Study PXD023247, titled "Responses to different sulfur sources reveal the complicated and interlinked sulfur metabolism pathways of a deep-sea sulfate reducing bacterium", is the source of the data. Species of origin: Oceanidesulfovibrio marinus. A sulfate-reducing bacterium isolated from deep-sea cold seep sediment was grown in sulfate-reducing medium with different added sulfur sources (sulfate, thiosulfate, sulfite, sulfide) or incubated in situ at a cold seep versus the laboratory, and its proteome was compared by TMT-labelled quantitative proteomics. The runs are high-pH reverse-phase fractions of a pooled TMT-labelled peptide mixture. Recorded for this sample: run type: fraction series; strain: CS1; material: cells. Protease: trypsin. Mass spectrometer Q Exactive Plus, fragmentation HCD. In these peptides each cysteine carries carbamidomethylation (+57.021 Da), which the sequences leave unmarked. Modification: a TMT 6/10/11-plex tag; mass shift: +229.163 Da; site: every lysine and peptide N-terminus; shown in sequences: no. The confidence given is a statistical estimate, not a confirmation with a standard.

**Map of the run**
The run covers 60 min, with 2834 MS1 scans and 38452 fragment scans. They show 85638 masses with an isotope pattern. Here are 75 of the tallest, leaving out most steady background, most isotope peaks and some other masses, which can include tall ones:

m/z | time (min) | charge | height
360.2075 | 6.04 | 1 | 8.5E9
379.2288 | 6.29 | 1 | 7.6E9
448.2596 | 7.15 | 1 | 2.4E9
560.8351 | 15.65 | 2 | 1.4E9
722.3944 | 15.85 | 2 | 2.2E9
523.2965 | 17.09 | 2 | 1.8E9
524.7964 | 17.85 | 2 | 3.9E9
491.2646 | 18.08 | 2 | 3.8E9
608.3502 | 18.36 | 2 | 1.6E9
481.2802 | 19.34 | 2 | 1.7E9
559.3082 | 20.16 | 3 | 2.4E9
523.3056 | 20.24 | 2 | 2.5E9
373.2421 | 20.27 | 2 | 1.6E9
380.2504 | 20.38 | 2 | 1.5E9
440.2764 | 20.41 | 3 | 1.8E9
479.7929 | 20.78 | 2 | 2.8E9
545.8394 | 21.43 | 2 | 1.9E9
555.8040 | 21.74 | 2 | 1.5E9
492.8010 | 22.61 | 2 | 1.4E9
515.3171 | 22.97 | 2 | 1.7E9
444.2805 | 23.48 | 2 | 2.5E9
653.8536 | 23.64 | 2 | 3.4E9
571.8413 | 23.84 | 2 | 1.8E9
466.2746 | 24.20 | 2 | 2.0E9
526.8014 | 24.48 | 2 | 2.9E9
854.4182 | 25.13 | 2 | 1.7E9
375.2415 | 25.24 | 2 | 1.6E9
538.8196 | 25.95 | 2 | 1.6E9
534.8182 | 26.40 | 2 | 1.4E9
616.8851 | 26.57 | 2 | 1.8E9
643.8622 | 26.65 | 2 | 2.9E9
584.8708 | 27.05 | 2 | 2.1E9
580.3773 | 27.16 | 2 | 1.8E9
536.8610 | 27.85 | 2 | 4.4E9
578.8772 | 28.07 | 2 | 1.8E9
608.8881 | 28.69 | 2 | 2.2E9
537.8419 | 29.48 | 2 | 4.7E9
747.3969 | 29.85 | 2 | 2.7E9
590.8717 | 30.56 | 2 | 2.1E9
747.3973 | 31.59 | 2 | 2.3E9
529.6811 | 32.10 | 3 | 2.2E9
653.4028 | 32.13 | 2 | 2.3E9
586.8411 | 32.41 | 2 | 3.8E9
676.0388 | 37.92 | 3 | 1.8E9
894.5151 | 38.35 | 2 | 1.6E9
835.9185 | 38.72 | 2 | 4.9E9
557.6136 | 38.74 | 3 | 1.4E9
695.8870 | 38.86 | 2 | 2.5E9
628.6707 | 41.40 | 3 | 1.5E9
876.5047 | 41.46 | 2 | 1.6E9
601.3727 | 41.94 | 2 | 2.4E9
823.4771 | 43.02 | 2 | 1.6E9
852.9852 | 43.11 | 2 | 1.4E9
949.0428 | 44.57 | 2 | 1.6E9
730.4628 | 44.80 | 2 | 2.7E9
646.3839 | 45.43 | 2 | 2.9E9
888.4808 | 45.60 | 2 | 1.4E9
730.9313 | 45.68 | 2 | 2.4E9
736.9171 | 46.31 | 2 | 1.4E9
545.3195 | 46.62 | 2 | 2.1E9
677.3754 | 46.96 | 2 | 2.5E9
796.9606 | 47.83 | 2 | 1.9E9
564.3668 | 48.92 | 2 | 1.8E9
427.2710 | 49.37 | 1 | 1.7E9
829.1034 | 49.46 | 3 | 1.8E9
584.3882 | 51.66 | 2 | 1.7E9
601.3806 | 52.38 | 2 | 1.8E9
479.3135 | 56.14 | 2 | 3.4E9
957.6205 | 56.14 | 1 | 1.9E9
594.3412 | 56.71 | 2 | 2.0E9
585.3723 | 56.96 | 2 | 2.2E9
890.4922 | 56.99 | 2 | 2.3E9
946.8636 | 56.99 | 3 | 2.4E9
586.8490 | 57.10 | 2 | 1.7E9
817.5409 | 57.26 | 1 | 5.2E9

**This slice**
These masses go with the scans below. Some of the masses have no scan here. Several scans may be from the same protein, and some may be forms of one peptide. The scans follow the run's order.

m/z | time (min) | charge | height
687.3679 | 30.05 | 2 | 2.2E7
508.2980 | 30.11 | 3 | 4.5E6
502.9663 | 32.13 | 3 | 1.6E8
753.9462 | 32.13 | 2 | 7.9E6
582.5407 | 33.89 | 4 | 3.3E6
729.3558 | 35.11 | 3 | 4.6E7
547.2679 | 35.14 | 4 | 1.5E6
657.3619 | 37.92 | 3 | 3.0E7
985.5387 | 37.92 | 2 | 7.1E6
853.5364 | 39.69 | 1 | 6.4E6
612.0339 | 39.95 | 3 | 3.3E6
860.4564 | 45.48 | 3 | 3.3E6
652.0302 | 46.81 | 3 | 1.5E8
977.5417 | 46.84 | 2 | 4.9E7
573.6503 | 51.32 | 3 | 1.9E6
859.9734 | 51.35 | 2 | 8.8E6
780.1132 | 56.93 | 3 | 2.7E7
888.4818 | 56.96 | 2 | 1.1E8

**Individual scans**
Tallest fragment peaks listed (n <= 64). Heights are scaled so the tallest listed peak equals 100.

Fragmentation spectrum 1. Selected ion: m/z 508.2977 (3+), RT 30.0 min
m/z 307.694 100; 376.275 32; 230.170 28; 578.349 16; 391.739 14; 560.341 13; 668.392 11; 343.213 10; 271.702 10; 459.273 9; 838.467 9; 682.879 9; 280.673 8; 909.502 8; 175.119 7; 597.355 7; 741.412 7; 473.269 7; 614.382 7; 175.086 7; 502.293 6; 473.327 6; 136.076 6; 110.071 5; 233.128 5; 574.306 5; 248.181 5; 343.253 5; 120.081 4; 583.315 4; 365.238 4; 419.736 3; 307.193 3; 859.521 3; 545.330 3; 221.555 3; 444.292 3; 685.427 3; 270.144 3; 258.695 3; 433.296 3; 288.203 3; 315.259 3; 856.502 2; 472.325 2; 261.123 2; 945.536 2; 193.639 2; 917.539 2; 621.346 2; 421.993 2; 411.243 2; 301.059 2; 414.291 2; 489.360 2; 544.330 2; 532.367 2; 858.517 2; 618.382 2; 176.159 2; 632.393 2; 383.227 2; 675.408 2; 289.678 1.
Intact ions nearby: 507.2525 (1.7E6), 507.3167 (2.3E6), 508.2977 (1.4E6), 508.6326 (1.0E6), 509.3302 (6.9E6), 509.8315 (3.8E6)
Potential peptides:
#1 RLDAPYW(ox)K - 0.90
Source protein: Pyridine nucleotide-disulfide oxidoreductase (E8L03_12370, A0ABX6NGD9)
Fragment ions: b3^2+ (307.694) | y1 (376.275) | whole tag (230.170) | y2 (578.349) | b5^2+ (391.739) | y2-H2O (560.341) | b4-NH3 (668.392) | b4^2+ (343.213) | y4 (838.467) | y5 (909.502) | b3-NH3 (597.355) | y3 (741.412) | b6^2+ (473.269) | b3 (614.382) | precursor-H2O^3+ (502.293) | Y immonium (136.076) | int(PY-CO) (233.128) | b7^2+ (574.306) | y4^2+ (419.736) | int(PY) (261.123) | b6 (945.536) | b1^2+ (193.639) | a6 (917.539) | b5-NH3^2+ (383.227) | y2^2+ (289.678)

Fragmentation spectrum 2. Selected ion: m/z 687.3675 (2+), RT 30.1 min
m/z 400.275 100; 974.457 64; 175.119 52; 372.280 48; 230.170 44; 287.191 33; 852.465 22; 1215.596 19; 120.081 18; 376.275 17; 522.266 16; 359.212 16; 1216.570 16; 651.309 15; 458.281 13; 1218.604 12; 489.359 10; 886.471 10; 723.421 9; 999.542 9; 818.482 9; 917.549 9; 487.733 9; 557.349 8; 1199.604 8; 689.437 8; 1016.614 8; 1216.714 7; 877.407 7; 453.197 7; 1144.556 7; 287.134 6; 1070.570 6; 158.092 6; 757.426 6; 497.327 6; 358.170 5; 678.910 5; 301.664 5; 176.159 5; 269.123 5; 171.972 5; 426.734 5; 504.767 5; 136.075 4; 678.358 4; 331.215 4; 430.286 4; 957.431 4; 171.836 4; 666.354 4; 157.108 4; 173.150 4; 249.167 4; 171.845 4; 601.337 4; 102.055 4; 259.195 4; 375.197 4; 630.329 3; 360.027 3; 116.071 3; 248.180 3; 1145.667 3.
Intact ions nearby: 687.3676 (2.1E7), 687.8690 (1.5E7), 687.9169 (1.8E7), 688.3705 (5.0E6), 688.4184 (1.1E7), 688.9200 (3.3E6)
Potential peptides:
#1 GLPPEEFAER - 0.99
Source protein: Pyridine nucleotide-disulfide oxidoreductase (E8L03_12370, A0ABX6NGD9)
Fragment ions: b2 (400.275) | y8 (974.457) | y1 (175.119) | a2 (372.280) | whole tag (230.170) | b1 (287.191) | b6 (852.465) | F immonium (120.081) | y4 (522.266) | y5 (651.309) | b5 (723.421) | y8^2+ (487.733) | b9 (1199.604) | y7 (877.407) | int(PPEE) (453.197) | y2-NH3 (287.134) | b8 (1070.570) | y1-NH3 (158.092) | b3 (497.327) | y3-NH3 (358.170) | precursor-H2O^2+ (678.358) | y8-NH3 (957.431) | y1-H2O (157.108) | E immonium (102.055) | a1 (259.195) | y3 (375.197)
Apparently also in the isolation window: EVVEAEIK [z=2] - y1 (376.275) | b2 (458.281) | y2 (489.359) | b3 (557.349) | y4 (689.437) | b5 (757.426) | y5 (818.482) | b6 (886.471) | y6 (917.549) | y7 (1016.614)

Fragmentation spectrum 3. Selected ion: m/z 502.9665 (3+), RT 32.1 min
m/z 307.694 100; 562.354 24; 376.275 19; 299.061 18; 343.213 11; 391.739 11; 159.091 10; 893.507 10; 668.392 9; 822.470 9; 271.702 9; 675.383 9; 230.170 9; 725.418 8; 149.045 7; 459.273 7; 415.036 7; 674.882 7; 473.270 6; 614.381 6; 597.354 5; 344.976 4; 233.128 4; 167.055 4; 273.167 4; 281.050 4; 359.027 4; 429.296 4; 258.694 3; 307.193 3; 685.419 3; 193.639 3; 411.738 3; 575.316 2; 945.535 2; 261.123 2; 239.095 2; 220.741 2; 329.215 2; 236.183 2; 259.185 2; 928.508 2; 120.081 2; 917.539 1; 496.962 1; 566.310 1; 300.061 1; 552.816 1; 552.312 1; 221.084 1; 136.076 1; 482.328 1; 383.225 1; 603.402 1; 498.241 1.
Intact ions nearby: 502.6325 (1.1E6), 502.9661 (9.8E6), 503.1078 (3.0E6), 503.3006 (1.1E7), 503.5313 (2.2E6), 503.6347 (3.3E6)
Against scan 1, this peptide measures about 15.99 Da lighter. The peaks in common include that scan's b1^2+, b3, b3^2+, b4^2+, b5^2+, b6, b6^2+ and y1. Moved by the same mass, divided by the ion's charge: that scan's b7^2+ to 566.310, y2 to 562.354, y3 to 725.418, y4 to 822.470, y4^2+ to 411.738.
Potential peptides:
#1 RLDAPYWK - 0.99
Source protein: Pyridine nucleotide-disulfide oxidoreductase (E8L03_12370, A0ABX6NGD9)
Fragment ions: b3^2+ (307.694) | y2 (562.354) | y1 (376.275) | b4^2+ (343.213) | b5^2+ (391.739) | W immonium (159.091) | y5 (893.507) | b4-NH3 (668.392) | y4 (822.470) | whole tag (230.170) | y3 (725.418) | b6^2+ (473.270) | b3 (614.381) | b3-NH3 (597.354) | int(PY-CO) (233.128) | y2-NH3^2+ (273.167) | b4 (685.419) | b1^2+ (193.639) | y4^2+ (411.738) | b6 (945.535) | int(PY) (261.123) | b6-NH3 (928.508) | a6 (917.539) | precursor-H2O^3+ (496.962) | b7^2+ (566.310) | y7-H2O^2+ M+1 (552.816) | y7-H2O^2+ (552.312) | Y immonium (136.076) | b2-NH3 (482.328) | b5-NH3^2+ (383.225)

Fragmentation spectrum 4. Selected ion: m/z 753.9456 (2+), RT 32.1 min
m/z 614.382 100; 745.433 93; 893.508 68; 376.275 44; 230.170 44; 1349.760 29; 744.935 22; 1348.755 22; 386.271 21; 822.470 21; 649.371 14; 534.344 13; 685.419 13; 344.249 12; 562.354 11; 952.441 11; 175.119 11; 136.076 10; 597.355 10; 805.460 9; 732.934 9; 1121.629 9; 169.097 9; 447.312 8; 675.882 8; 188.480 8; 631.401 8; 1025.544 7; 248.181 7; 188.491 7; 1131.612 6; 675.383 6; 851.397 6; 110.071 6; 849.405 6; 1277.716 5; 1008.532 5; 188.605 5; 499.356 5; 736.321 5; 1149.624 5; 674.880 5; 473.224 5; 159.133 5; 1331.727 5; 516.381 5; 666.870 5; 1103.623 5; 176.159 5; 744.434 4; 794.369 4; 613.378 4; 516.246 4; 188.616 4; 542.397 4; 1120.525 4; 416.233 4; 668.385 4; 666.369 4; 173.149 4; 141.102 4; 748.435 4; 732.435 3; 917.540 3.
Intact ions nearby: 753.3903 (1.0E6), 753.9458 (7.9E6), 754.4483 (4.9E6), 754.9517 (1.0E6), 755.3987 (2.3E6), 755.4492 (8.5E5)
Same neutral mass as scan 3, at another charge and at about the same time. Recurring here: scan 3's b3, b4, y1, y2, y4 and y5.
Potential peptides:
#1 RLDAPYWK - 0.99
Source protein: Pyridine nucleotide-disulfide oxidoreductase (E8L03_12370, A0ABX6NGD9)
Fragment ions: b3 (614.382) | precursor-NH3^2+ (745.433) | y5 (893.508) | y1 (376.275) | whole tag (230.170) | precursor-H2O^2+ (744.935) | b1 (386.271) | y4 (822.470) | b4 (685.419) | y2 (562.354) | Y immonium (136.076) | b3-NH3 (597.355) | int(AP) (169.097) | b7 (1131.612) | y6 (1008.532) | b2 (499.356) | a7 (1103.623) | int(AP-CO) (141.102)

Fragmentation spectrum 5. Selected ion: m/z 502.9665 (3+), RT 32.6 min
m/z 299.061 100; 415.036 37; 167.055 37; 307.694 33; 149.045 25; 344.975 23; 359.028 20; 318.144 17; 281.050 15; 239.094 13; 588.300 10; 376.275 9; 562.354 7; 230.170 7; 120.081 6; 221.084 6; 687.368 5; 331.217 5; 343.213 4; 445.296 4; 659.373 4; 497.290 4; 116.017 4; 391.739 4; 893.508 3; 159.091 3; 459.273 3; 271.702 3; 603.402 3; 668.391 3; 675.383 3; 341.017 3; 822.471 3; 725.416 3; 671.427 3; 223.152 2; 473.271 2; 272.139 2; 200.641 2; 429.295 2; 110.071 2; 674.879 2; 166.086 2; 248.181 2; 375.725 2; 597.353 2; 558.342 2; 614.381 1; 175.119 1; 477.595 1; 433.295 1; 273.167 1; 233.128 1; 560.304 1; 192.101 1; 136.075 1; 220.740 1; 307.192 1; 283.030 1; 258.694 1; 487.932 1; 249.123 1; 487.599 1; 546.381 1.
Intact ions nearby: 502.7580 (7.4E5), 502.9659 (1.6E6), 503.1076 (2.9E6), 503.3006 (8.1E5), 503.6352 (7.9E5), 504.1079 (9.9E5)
Same precursor as scan 3. Recurring here: that scan's b4^2+, b5^2+, b6^2+, y1, y2, y3, y4 and y5.
Potential peptides:
#1 RLDAPYWK - 0.99
Source protein: Pyridine nucleotide-disulfide oxidoreductase (E8L03_12370, A0ABX6NGD9)
Fragment ions: b3^2+ (307.694) | y1 (376.275) | y2 (562.354) | whole tag (230.170) | b4^2+ (343.213) | precursor-NH3^3+ (497.290) | b5^2+ (391.739) | y5 (893.508) | W immonium (159.091) | b4-NH3 (668.391) | y4 (822.471) | y3 (725.416) | b6^2+ (473.271) | b3-NH3 (597.353) | b3 (614.381) | y2-NH3^2+ (273.167) | Y immonium (136.075)

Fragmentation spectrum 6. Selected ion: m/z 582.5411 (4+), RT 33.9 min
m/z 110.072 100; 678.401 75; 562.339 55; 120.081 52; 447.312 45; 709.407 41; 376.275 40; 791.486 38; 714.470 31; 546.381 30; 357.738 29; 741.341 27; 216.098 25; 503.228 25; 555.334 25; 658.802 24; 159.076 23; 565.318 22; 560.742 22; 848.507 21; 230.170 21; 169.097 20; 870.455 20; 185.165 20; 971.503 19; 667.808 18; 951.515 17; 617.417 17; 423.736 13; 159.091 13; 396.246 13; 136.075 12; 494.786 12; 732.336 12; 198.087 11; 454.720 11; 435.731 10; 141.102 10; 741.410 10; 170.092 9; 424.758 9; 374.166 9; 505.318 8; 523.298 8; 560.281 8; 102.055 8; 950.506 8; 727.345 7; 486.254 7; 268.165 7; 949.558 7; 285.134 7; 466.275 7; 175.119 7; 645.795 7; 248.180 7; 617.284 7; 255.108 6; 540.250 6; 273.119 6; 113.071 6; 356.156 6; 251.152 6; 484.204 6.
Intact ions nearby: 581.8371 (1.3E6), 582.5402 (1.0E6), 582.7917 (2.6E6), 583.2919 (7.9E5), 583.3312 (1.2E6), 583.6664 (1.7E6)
Potential peptides:
#1 RDMEEN(deam)DITFHFGEK - 0.95
Source protein: Pyridine nucleotide-disulfide oxidoreductase (E8L03_12370, A0ABX6NGD9)
Fragment ions: H immonium (110.072) | y3 (562.339) | F immonium (120.081) | y4 (709.407) | y1 (376.275) | b10^2+ (741.341) | b6^2+ (503.228) | b9-H2O^2+ (658.802) | b7^2+ (560.742) | whole tag (230.170) | b9^2+ (667.808) | y5^2+ (423.736) | b10-H2O^2+ (732.336) | y2 (505.318) | E immonium (102.055) | b8^2+ (617.284) | b11^3+ (540.250) | b2^2+ (251.152)

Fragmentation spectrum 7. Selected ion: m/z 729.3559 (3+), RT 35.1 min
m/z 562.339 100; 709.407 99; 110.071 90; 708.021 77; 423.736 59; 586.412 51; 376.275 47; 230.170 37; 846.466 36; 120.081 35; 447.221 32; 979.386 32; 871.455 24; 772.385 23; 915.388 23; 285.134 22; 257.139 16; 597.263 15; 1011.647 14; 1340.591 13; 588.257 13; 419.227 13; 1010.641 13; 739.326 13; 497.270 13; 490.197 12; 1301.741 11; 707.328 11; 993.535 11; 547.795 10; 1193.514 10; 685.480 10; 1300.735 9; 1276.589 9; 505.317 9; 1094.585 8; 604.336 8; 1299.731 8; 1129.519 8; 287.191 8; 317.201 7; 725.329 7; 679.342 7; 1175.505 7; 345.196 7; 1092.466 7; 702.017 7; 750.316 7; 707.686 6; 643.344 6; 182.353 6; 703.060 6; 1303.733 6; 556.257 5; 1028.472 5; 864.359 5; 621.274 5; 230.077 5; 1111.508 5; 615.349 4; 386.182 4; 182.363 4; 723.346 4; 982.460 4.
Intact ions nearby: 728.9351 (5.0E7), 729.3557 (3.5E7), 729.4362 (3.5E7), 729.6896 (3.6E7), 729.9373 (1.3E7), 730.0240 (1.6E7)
Relative to scan 6, the neutral mass is about 141.09 Da lighter. Shared peaks include scan 6's y1, y2, y3, y4 and y5^2+.
Potential peptides:
#1 DM(ox)EENDITFHFGEK - 0.99
Source protein: Pyridine nucleotide-disulfide oxidoreductase (E8L03_12370, A0ABX6NGD9)
Fragment ions: y3 (562.339) | y4 (709.407) | H immonium (110.071) | precursor-CH4SO^3+ (708.021) | y5^2+ (423.736) | y1 (376.275) | whole tag (230.170) | y5 (846.466) | F immonium (120.081) | b6 (979.386) | b6-CH4SO (915.388) | int(FH) (285.134) | int(FH-CO) (257.139) | b9 (1340.591) | b10^2+ (739.326) | y6^2+ (497.270) | y6 (993.535) | y7^2+ (547.795) | b8 (1193.514) | b9-CH4SO (1276.589) | y2 (505.317) | y7 (1094.585) | y8^2+ (604.336) | b8-CH4SO (1129.519) | a1 (317.201) | b8-H2O (1175.505) | b1 (345.196) | b7 (1092.466) | b4 (750.316) | b7-CH4SO (1028.472) | b5 (864.359) | b3 (621.274) | int(ND) (230.077) | int(TFH) (386.182) | precursor-H2O^3+ (723.346)
Apparently also in the isolation window: GCPVEVPIK [z=2] - b2 (447.221) | y3 (586.412) | b4 (643.344) | y4 (685.480) | b5 (772.385) | b6 (871.455) | y7 (1010.641)

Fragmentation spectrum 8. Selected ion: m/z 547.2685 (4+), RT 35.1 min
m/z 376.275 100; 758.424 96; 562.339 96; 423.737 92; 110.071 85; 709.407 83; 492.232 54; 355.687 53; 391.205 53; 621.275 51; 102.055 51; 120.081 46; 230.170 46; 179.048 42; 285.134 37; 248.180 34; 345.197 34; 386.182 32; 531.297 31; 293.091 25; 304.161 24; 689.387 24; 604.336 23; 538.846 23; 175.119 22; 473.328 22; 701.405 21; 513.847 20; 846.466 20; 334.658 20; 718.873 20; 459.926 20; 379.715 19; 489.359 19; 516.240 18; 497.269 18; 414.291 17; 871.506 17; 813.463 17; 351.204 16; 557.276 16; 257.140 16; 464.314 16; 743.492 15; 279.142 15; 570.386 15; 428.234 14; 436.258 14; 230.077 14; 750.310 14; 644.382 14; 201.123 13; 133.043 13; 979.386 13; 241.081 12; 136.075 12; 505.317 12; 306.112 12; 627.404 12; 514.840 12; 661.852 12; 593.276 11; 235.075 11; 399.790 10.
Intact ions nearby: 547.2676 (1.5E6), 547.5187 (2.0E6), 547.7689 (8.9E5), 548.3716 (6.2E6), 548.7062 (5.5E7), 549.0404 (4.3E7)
The same neutral mass as scan 7, in a different charge state and at about the same time. Shared peaks include scan 7's y1, y2, y3, y4, y5, y5^2+, y6^2+ and y8^2+.
Potential peptides:
#1 DM(ox)EENDITFHFGEK - 0.99
Source protein: Pyridine nucleotide-disulfide oxidoreductase (E8L03_12370, A0ABX6NGD9)
Fragment ions: y1 (376.275) | y3 (562.339) | y5^2+ (423.737) | H immonium (110.071) | y4 (709.407) | b2 (492.232) | b3 (621.275) | E immonium (102.055) | F immonium (120.081) | whole tag (230.170) | int(FH) (285.134) | b1 (345.197) | int(TFH) (386.182) | y8^2+ (604.336) | y5 (846.466) | y10^2+ (718.873) | y6^2+ (497.269) | b3-CH4SO (557.276) | int(FH-CO) (257.140) | b2-CH4SO (428.234) | int(ND) (230.077) | b4 (750.310) | b6 (979.386) | y2 (505.317) | y9^2+ (661.852) | a3 (593.276)

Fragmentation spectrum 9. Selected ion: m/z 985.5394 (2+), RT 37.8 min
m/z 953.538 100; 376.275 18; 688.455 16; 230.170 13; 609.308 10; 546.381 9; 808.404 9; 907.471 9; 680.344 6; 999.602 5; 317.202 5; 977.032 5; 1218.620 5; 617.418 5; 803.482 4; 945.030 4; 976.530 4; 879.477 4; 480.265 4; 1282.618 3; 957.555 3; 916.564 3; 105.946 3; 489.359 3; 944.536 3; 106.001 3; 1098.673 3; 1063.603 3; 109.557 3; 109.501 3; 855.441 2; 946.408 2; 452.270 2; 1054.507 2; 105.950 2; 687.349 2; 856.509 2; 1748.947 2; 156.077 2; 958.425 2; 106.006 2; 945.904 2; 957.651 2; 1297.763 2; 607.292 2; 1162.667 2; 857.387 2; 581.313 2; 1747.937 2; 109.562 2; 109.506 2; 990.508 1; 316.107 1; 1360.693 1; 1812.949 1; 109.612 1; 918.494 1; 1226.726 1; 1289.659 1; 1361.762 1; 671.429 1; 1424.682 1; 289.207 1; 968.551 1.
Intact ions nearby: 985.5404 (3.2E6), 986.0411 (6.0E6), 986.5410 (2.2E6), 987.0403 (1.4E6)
Potential peptides:
#1 SYEAQVM(ox)LDAAGIK - 0.99
Source protein: Pyridine nucleotide-disulfide oxidoreductase (E8L03_12370, A0ABX6NGD9)
Fragment ions: precursor-CH4SO^2+ (953.538) | y1 (376.275) | y5 (688.455) | whole tag (230.170) | b3 (609.308) | y3 (546.381) | b5 (808.404) | b6 (907.471) | b4 (680.344) | y8-CH4SO (999.602) | b1 (317.202) | precursor-H2O^2+ M+1 (977.032) | b9-CH4SO (1218.620) | y4 (617.418) | y6 (803.482) | precursor-H2O^2+ (976.530) | a6 (879.477) | b2 (480.265) | b9 (1282.618) | y7 (916.564) | y2 (489.359) | y9-CH4SO (1098.673) | y8 (1063.603) | a2 (452.270) | b7 (1054.507) | y11-CH4SO (1297.763) | y9 (1162.667) | a3 (581.313) | b7-CH4SO (990.508) | b11-CH4SO (1360.693) | y10-CH4SO (1226.726) | b10-CH4SO (1289.659) | y11 (1361.762) | y5-NH3 (671.429) | b11 (1424.682) | a1 (289.207)

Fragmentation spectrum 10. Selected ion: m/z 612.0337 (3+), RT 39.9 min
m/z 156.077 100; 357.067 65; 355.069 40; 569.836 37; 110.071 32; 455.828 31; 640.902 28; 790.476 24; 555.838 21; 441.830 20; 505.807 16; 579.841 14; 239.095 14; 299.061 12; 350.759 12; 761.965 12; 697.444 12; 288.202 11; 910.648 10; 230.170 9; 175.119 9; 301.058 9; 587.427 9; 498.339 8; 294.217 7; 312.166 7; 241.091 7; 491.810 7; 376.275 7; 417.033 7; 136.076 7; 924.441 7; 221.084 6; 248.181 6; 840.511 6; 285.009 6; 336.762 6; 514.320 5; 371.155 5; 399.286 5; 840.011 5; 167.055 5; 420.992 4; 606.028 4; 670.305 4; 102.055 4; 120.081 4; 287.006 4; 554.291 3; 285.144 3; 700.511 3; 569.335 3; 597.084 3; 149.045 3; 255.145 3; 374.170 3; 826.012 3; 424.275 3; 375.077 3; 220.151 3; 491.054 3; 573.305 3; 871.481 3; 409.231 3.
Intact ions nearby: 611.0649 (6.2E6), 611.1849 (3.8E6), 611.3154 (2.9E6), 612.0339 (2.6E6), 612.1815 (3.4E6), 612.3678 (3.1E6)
Potential peptides:
#1 KLPIPGTDLEGVH - 0.99
Source protein: Pyridine nucleotide-disulfide oxidoreductase (E8L03_12370, A0ABX6NGD9)
Fragment ions: y1 (156.077) | H immonium (110.071) | b4^2+ (455.828) | b8^2+ (640.902) | b11^2+ (790.476) | b2^2+ (350.759) | b10^2+ (761.965) | b9^2+ (697.444) | b4 (910.648) | whole tag (230.170) | b1 (587.427) | b1^2+ (294.217) | y3 (312.166) | y9 (924.441) | b12^2+ M+1 (840.511) | int(PGTD) (371.155) | b3^2+ (399.286) | b12^2+ (840.011) | precursor-H2O^3+ (606.028) | E immonium (102.055) | y5 (554.291) | b2 (700.511) | y2 (255.145)

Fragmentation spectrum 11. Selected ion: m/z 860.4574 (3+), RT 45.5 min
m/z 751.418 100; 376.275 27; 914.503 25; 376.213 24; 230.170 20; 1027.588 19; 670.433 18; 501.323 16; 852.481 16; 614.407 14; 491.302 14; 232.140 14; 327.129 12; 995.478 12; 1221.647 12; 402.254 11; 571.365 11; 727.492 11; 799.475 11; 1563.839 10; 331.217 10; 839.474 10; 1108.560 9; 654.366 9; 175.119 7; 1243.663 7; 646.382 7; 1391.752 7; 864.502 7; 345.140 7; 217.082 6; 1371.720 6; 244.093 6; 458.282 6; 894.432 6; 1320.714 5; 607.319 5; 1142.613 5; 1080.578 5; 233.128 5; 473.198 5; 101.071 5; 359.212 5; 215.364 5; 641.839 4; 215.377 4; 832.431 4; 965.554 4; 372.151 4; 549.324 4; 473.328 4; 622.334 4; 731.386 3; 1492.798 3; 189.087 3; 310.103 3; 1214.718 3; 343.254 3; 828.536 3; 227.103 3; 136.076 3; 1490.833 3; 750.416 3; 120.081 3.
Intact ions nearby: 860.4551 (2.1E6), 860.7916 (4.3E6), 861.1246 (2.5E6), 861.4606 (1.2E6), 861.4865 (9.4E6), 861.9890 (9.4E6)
Potential peptides:
#1 EVLVEDLN(deam)TGAQDTLPYDK - 0.99
Source protein: Pyridine nucleotide-disulfide oxidoreductase (E8L03_12370, A0ABX6NGD9)
Fragment ions: y4 (751.418) | y1 (376.275) | b6 (914.503) | y4^2+ (376.213) | whole tag (230.170) | b7 (1027.588) | b4 (670.433) | y2 (491.302) | int(QDT-H2O) (327.129) | b3 (571.365) | b5 (799.475) | a1 (331.217) | y3 (654.366) | b9 (1243.663) | y5 (864.502) | int(QDT) (345.140) | int(N(deam)T) (217.082) | b11 (1371.720) | int(QD) (244.093) | b2 (458.282) | b8 (1142.613) | y7 (1080.578) | Q immonium (101.071) | b1 (359.212) | y6 (965.554) | int(GAQD) (372.151) | int(N(deam)T-CO) (189.087) | Y immonium (136.076)

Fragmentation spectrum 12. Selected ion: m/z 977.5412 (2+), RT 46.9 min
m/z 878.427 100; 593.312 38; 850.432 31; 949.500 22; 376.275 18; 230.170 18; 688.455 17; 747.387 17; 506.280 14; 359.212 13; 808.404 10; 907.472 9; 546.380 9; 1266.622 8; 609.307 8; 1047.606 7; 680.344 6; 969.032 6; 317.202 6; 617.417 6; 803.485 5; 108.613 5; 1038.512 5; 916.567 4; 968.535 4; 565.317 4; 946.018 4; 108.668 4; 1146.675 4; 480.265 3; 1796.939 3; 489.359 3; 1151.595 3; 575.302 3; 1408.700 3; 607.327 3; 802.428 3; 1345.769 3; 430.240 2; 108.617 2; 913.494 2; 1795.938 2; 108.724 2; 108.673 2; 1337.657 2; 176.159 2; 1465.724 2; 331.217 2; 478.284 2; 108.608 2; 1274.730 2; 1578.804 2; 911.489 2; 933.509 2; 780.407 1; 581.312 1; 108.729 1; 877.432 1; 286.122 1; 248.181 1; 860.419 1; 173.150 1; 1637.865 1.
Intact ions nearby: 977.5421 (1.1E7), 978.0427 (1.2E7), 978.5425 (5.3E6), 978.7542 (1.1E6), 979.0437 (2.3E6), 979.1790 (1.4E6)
Relative to scan 9, the neutral mass is about 16.00 Da lighter. Shared peaks include that scan's b6, y1, y2, y3, y4, y5, y6 and y7. Moved by the same mass: that scan's b7 to 1038.512, b9 to 1266.622, b11 to 1408.700, y8 to 1047.606, y9 to 1146.675.
Potential peptides:
#1 SYEAQVMLDAAGIK - 0.99
Source protein: Pyridine nucleotide-disulfide oxidoreductase (E8L03_12370, A0ABX6NGD9)
Fragment ions: y1 (376.275) | whole tag (230.170) | y5 (688.455) | b5 (808.404) | b6 (907.472) | y3 (546.380) | b9 (1266.622) | b3 (609.307) | y8 (1047.606) | b4 (680.344) | precursor-NH3^2+ (969.032) | b1 (317.202) | y4 (617.417) | y6 (803.485) | b7 (1038.512) | y7 (916.567) | precursor-H2O^2+ (968.535) | y9 (1146.675) | b2 (480.265) | y2 (489.359) | b8 (1151.595) | b11 (1408.700) | y11 (1345.769) | b10 (1337.657) | b12 (1465.724) | y10 (1274.730) | b13 (1578.804) | a5 (780.407) | a3 (581.312) | y13 (1637.865)

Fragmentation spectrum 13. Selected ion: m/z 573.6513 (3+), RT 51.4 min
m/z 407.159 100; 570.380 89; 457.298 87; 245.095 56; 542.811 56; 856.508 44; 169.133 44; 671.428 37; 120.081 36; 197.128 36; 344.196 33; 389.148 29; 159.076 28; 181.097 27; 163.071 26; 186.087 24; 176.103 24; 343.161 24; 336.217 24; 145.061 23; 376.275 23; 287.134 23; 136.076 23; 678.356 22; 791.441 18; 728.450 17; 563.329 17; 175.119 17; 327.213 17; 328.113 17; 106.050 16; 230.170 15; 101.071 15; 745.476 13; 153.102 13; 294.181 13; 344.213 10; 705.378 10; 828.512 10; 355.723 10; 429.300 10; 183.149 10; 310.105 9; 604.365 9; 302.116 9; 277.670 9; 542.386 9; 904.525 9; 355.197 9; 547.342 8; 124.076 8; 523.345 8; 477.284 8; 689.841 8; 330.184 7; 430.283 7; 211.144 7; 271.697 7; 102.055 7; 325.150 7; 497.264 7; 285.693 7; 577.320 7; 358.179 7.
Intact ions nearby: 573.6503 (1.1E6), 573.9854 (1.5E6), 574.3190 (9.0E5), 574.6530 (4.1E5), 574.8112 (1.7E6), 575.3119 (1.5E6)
Potential peptides:
#1 NLITGQPVFLPM(ox)GS - 0.98
Source protein: Pyridine nucleotide-disulfide oxidoreductase (E8L03_12370, A0ABX6NGD9)
Fragment ions: y4 (407.159) | b3 (570.380) | b2 (457.298) | b6 (856.508) | b4 (671.428) | F immonium (120.081) | int(PVF) (344.196) | y4-H2O (389.148) | y2 (163.071) | y4-CH4SO (343.161) | y2-H2O (145.061) | int(TGQ) (287.134) | b5 (728.450) | y1 (106.050) | whole tag (230.170) | Q immonium (101.071) | b1 (344.213) | a6 (828.512) | a2 (429.300) | y3 (310.105) | int(PM(ox)G) (302.116) | a3 (542.386) | int(LPM(ox)) (358.179)

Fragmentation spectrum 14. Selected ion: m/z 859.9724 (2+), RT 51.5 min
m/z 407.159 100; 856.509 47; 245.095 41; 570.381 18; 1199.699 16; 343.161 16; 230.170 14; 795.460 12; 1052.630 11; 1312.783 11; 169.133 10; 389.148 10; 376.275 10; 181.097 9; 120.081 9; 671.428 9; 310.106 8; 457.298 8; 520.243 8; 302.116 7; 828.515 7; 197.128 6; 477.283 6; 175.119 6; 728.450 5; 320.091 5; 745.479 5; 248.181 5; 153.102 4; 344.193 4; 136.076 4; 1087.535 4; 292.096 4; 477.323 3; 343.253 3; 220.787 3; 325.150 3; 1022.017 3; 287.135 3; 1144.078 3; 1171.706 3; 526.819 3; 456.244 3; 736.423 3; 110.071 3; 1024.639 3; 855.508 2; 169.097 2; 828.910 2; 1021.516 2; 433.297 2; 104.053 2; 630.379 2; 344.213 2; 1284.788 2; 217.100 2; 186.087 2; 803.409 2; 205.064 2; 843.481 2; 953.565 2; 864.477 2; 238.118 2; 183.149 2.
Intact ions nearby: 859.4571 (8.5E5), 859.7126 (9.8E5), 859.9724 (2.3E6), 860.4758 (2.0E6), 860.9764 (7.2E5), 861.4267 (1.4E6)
Same neutral mass as scan 13, in a different charge state and at about the same time. Shared peaks include that scan's b1, b2, b3, b4, b5, b6, y3 and y4.
Potential peptides:
#1 NLITGQPVFLPM(ox)GS - 0.99
Source protein: Pyridine nucleotide-disulfide oxidoreductase (E8L03_12370, A0ABX6NGD9)
Fragment ions: y4 (407.159) | b6 (856.509) | int(PM(ox)) (245.095) | b3 (570.381) | b9 (1199.699) | y4-CH4SO (343.161) | whole tag (230.170) | b8 (1052.630) | b10 (1312.783) | int(PV-CO) (169.133) | y4-H2O (389.148) | F immonium (120.081) | b4 (671.428) | y3 (310.106) | b2 (457.298) | y5 (520.243) | int(PM(ox)G) (302.116) | a6 (828.515) | int(PV) (197.128) | b5 (728.450) | y3-H2O (292.096) | int(TGQ) (287.135) | a9 (1171.706) | y5-CH4SO (456.244) | a8 (1024.639) | M immonium (104.053) | b1 (344.213) | a10 (1284.788) | int(PM(ox)-CO) (217.100) | int(GQ) (186.087) | int(M(ox)G) (205.064) | b7 (953.565)

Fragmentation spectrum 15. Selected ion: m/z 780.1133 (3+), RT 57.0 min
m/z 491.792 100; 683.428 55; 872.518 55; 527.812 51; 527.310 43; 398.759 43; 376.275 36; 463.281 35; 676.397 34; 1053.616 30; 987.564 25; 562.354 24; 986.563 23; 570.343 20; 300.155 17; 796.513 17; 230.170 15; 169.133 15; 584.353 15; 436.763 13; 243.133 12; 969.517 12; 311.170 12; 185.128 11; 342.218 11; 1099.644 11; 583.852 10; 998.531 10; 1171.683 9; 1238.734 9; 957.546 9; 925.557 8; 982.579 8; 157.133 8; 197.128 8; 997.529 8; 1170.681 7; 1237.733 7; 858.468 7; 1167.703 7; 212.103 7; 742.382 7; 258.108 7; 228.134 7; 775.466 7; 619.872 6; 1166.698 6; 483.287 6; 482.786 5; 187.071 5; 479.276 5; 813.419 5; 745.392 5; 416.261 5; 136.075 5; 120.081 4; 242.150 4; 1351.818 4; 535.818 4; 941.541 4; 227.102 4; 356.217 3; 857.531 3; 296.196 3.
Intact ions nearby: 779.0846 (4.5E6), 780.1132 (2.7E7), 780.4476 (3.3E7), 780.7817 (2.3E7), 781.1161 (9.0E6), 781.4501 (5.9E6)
Potential peptides:
#1 TLDADLVILSVGVAPNDGLAR - 0.70
Source protein: Pyridine nucleotide-disulfide oxidoreductase (E8L03_12370, A0ABX6NGD9), if the peptide is right
Fragment ions: whole tag (230.170) | y10 (969.517) | y3-NH3 (342.218) | b7 (957.546) | b6 (858.468) | y7 (742.382) | y8 (813.419) | b5 (745.392) | y4 (416.261) | b11-H2O (1351.818)

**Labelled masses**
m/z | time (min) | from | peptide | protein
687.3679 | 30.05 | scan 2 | GLPPEEFAER | Pyridine nucleotide-disulfide oxidoreductase (A0ABX6NGD9)
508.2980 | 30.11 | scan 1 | RLDAPYW(ox)K | Pyridine nucleotide-disulfide oxidoreductase (A0ABX6NGD9)
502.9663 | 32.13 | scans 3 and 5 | RLDAPYWK | Pyridine nucleotide-disulfide oxidoreductase (A0ABX6NGD9)
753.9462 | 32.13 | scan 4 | RLDAPYWK | Pyridine nucleotide-disulfide oxidoreductase (A0ABX6NGD9)
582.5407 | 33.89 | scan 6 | RDMEEN(deam)DITFHFGEK | Pyridine nucleotide-disulfide oxidoreductase (A0ABX6NGD9)
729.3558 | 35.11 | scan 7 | DM(ox)EENDITFHFGEK | Pyridine nucleotide-disulfide oxidoreductase (A0ABX6NGD9)
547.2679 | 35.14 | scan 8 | DM(ox)EENDITFHFGEK | Pyridine nucleotide-disulfide oxidoreductase (A0ABX6NGD9)
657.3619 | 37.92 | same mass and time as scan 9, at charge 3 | SYEAQVM(ox)LDAAGIK | Pyridine nucleotide-disulfide oxidoreductase (A0ABX6NGD9)
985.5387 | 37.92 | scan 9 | SYEAQVM(ox)LDAAGIK | Pyridine nucleotide-disulfide oxidoreductase (A0ABX6NGD9)
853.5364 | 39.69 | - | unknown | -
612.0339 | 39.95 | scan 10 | KLPIPGTDLEGVH | Pyridine nucleotide-disulfide oxidoreductase (A0ABX6NGD9)
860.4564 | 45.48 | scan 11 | EVLVEDLN(deam)TGAQDTLPYDK | Pyridine nucleotide-disulfide oxidoreductase (A0ABX6NGD9)
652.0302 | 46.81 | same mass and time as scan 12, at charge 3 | SYEAQVMLDAAGIK | Pyridine nucleotide-disulfide oxidoreductase (A0ABX6NGD9)
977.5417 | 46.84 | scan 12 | SYEAQVMLDAAGIK | Pyridine nucleotide-disulfide oxidoreductase (A0ABX6NGD9)
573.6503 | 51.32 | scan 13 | NLITGQPVFLPM(ox)GS | Pyridine nucleotide-disulfide oxidoreductase (A0ABX6NGD9)
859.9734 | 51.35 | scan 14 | NLITGQPVFLPM(ox)GS | Pyridine nucleotide-disulfide oxidoreductase (A0ABX6NGD9)
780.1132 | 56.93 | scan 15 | TLDADLVILSVGVAPNDGLAR (uncertain) | Pyridine nucleotide-disulfide oxidoreductase (A0ABX6NGD9), if the peptide is right
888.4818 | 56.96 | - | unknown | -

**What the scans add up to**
- Scans 1, 2, 3, 4, 5, 6, 7, 8, 9, 10, 11, 12, 13 and 14: 8 peptides of Pyridine nucleotide-disulfide oxidoreductase (E8L03_12370, A0ABX6NGD9). These scans cover residues 97-115, 126-138, 209-223, 299-312, 466-475, 501-508 and 538-551 of its 570 residues. Scan 15 may belong here too.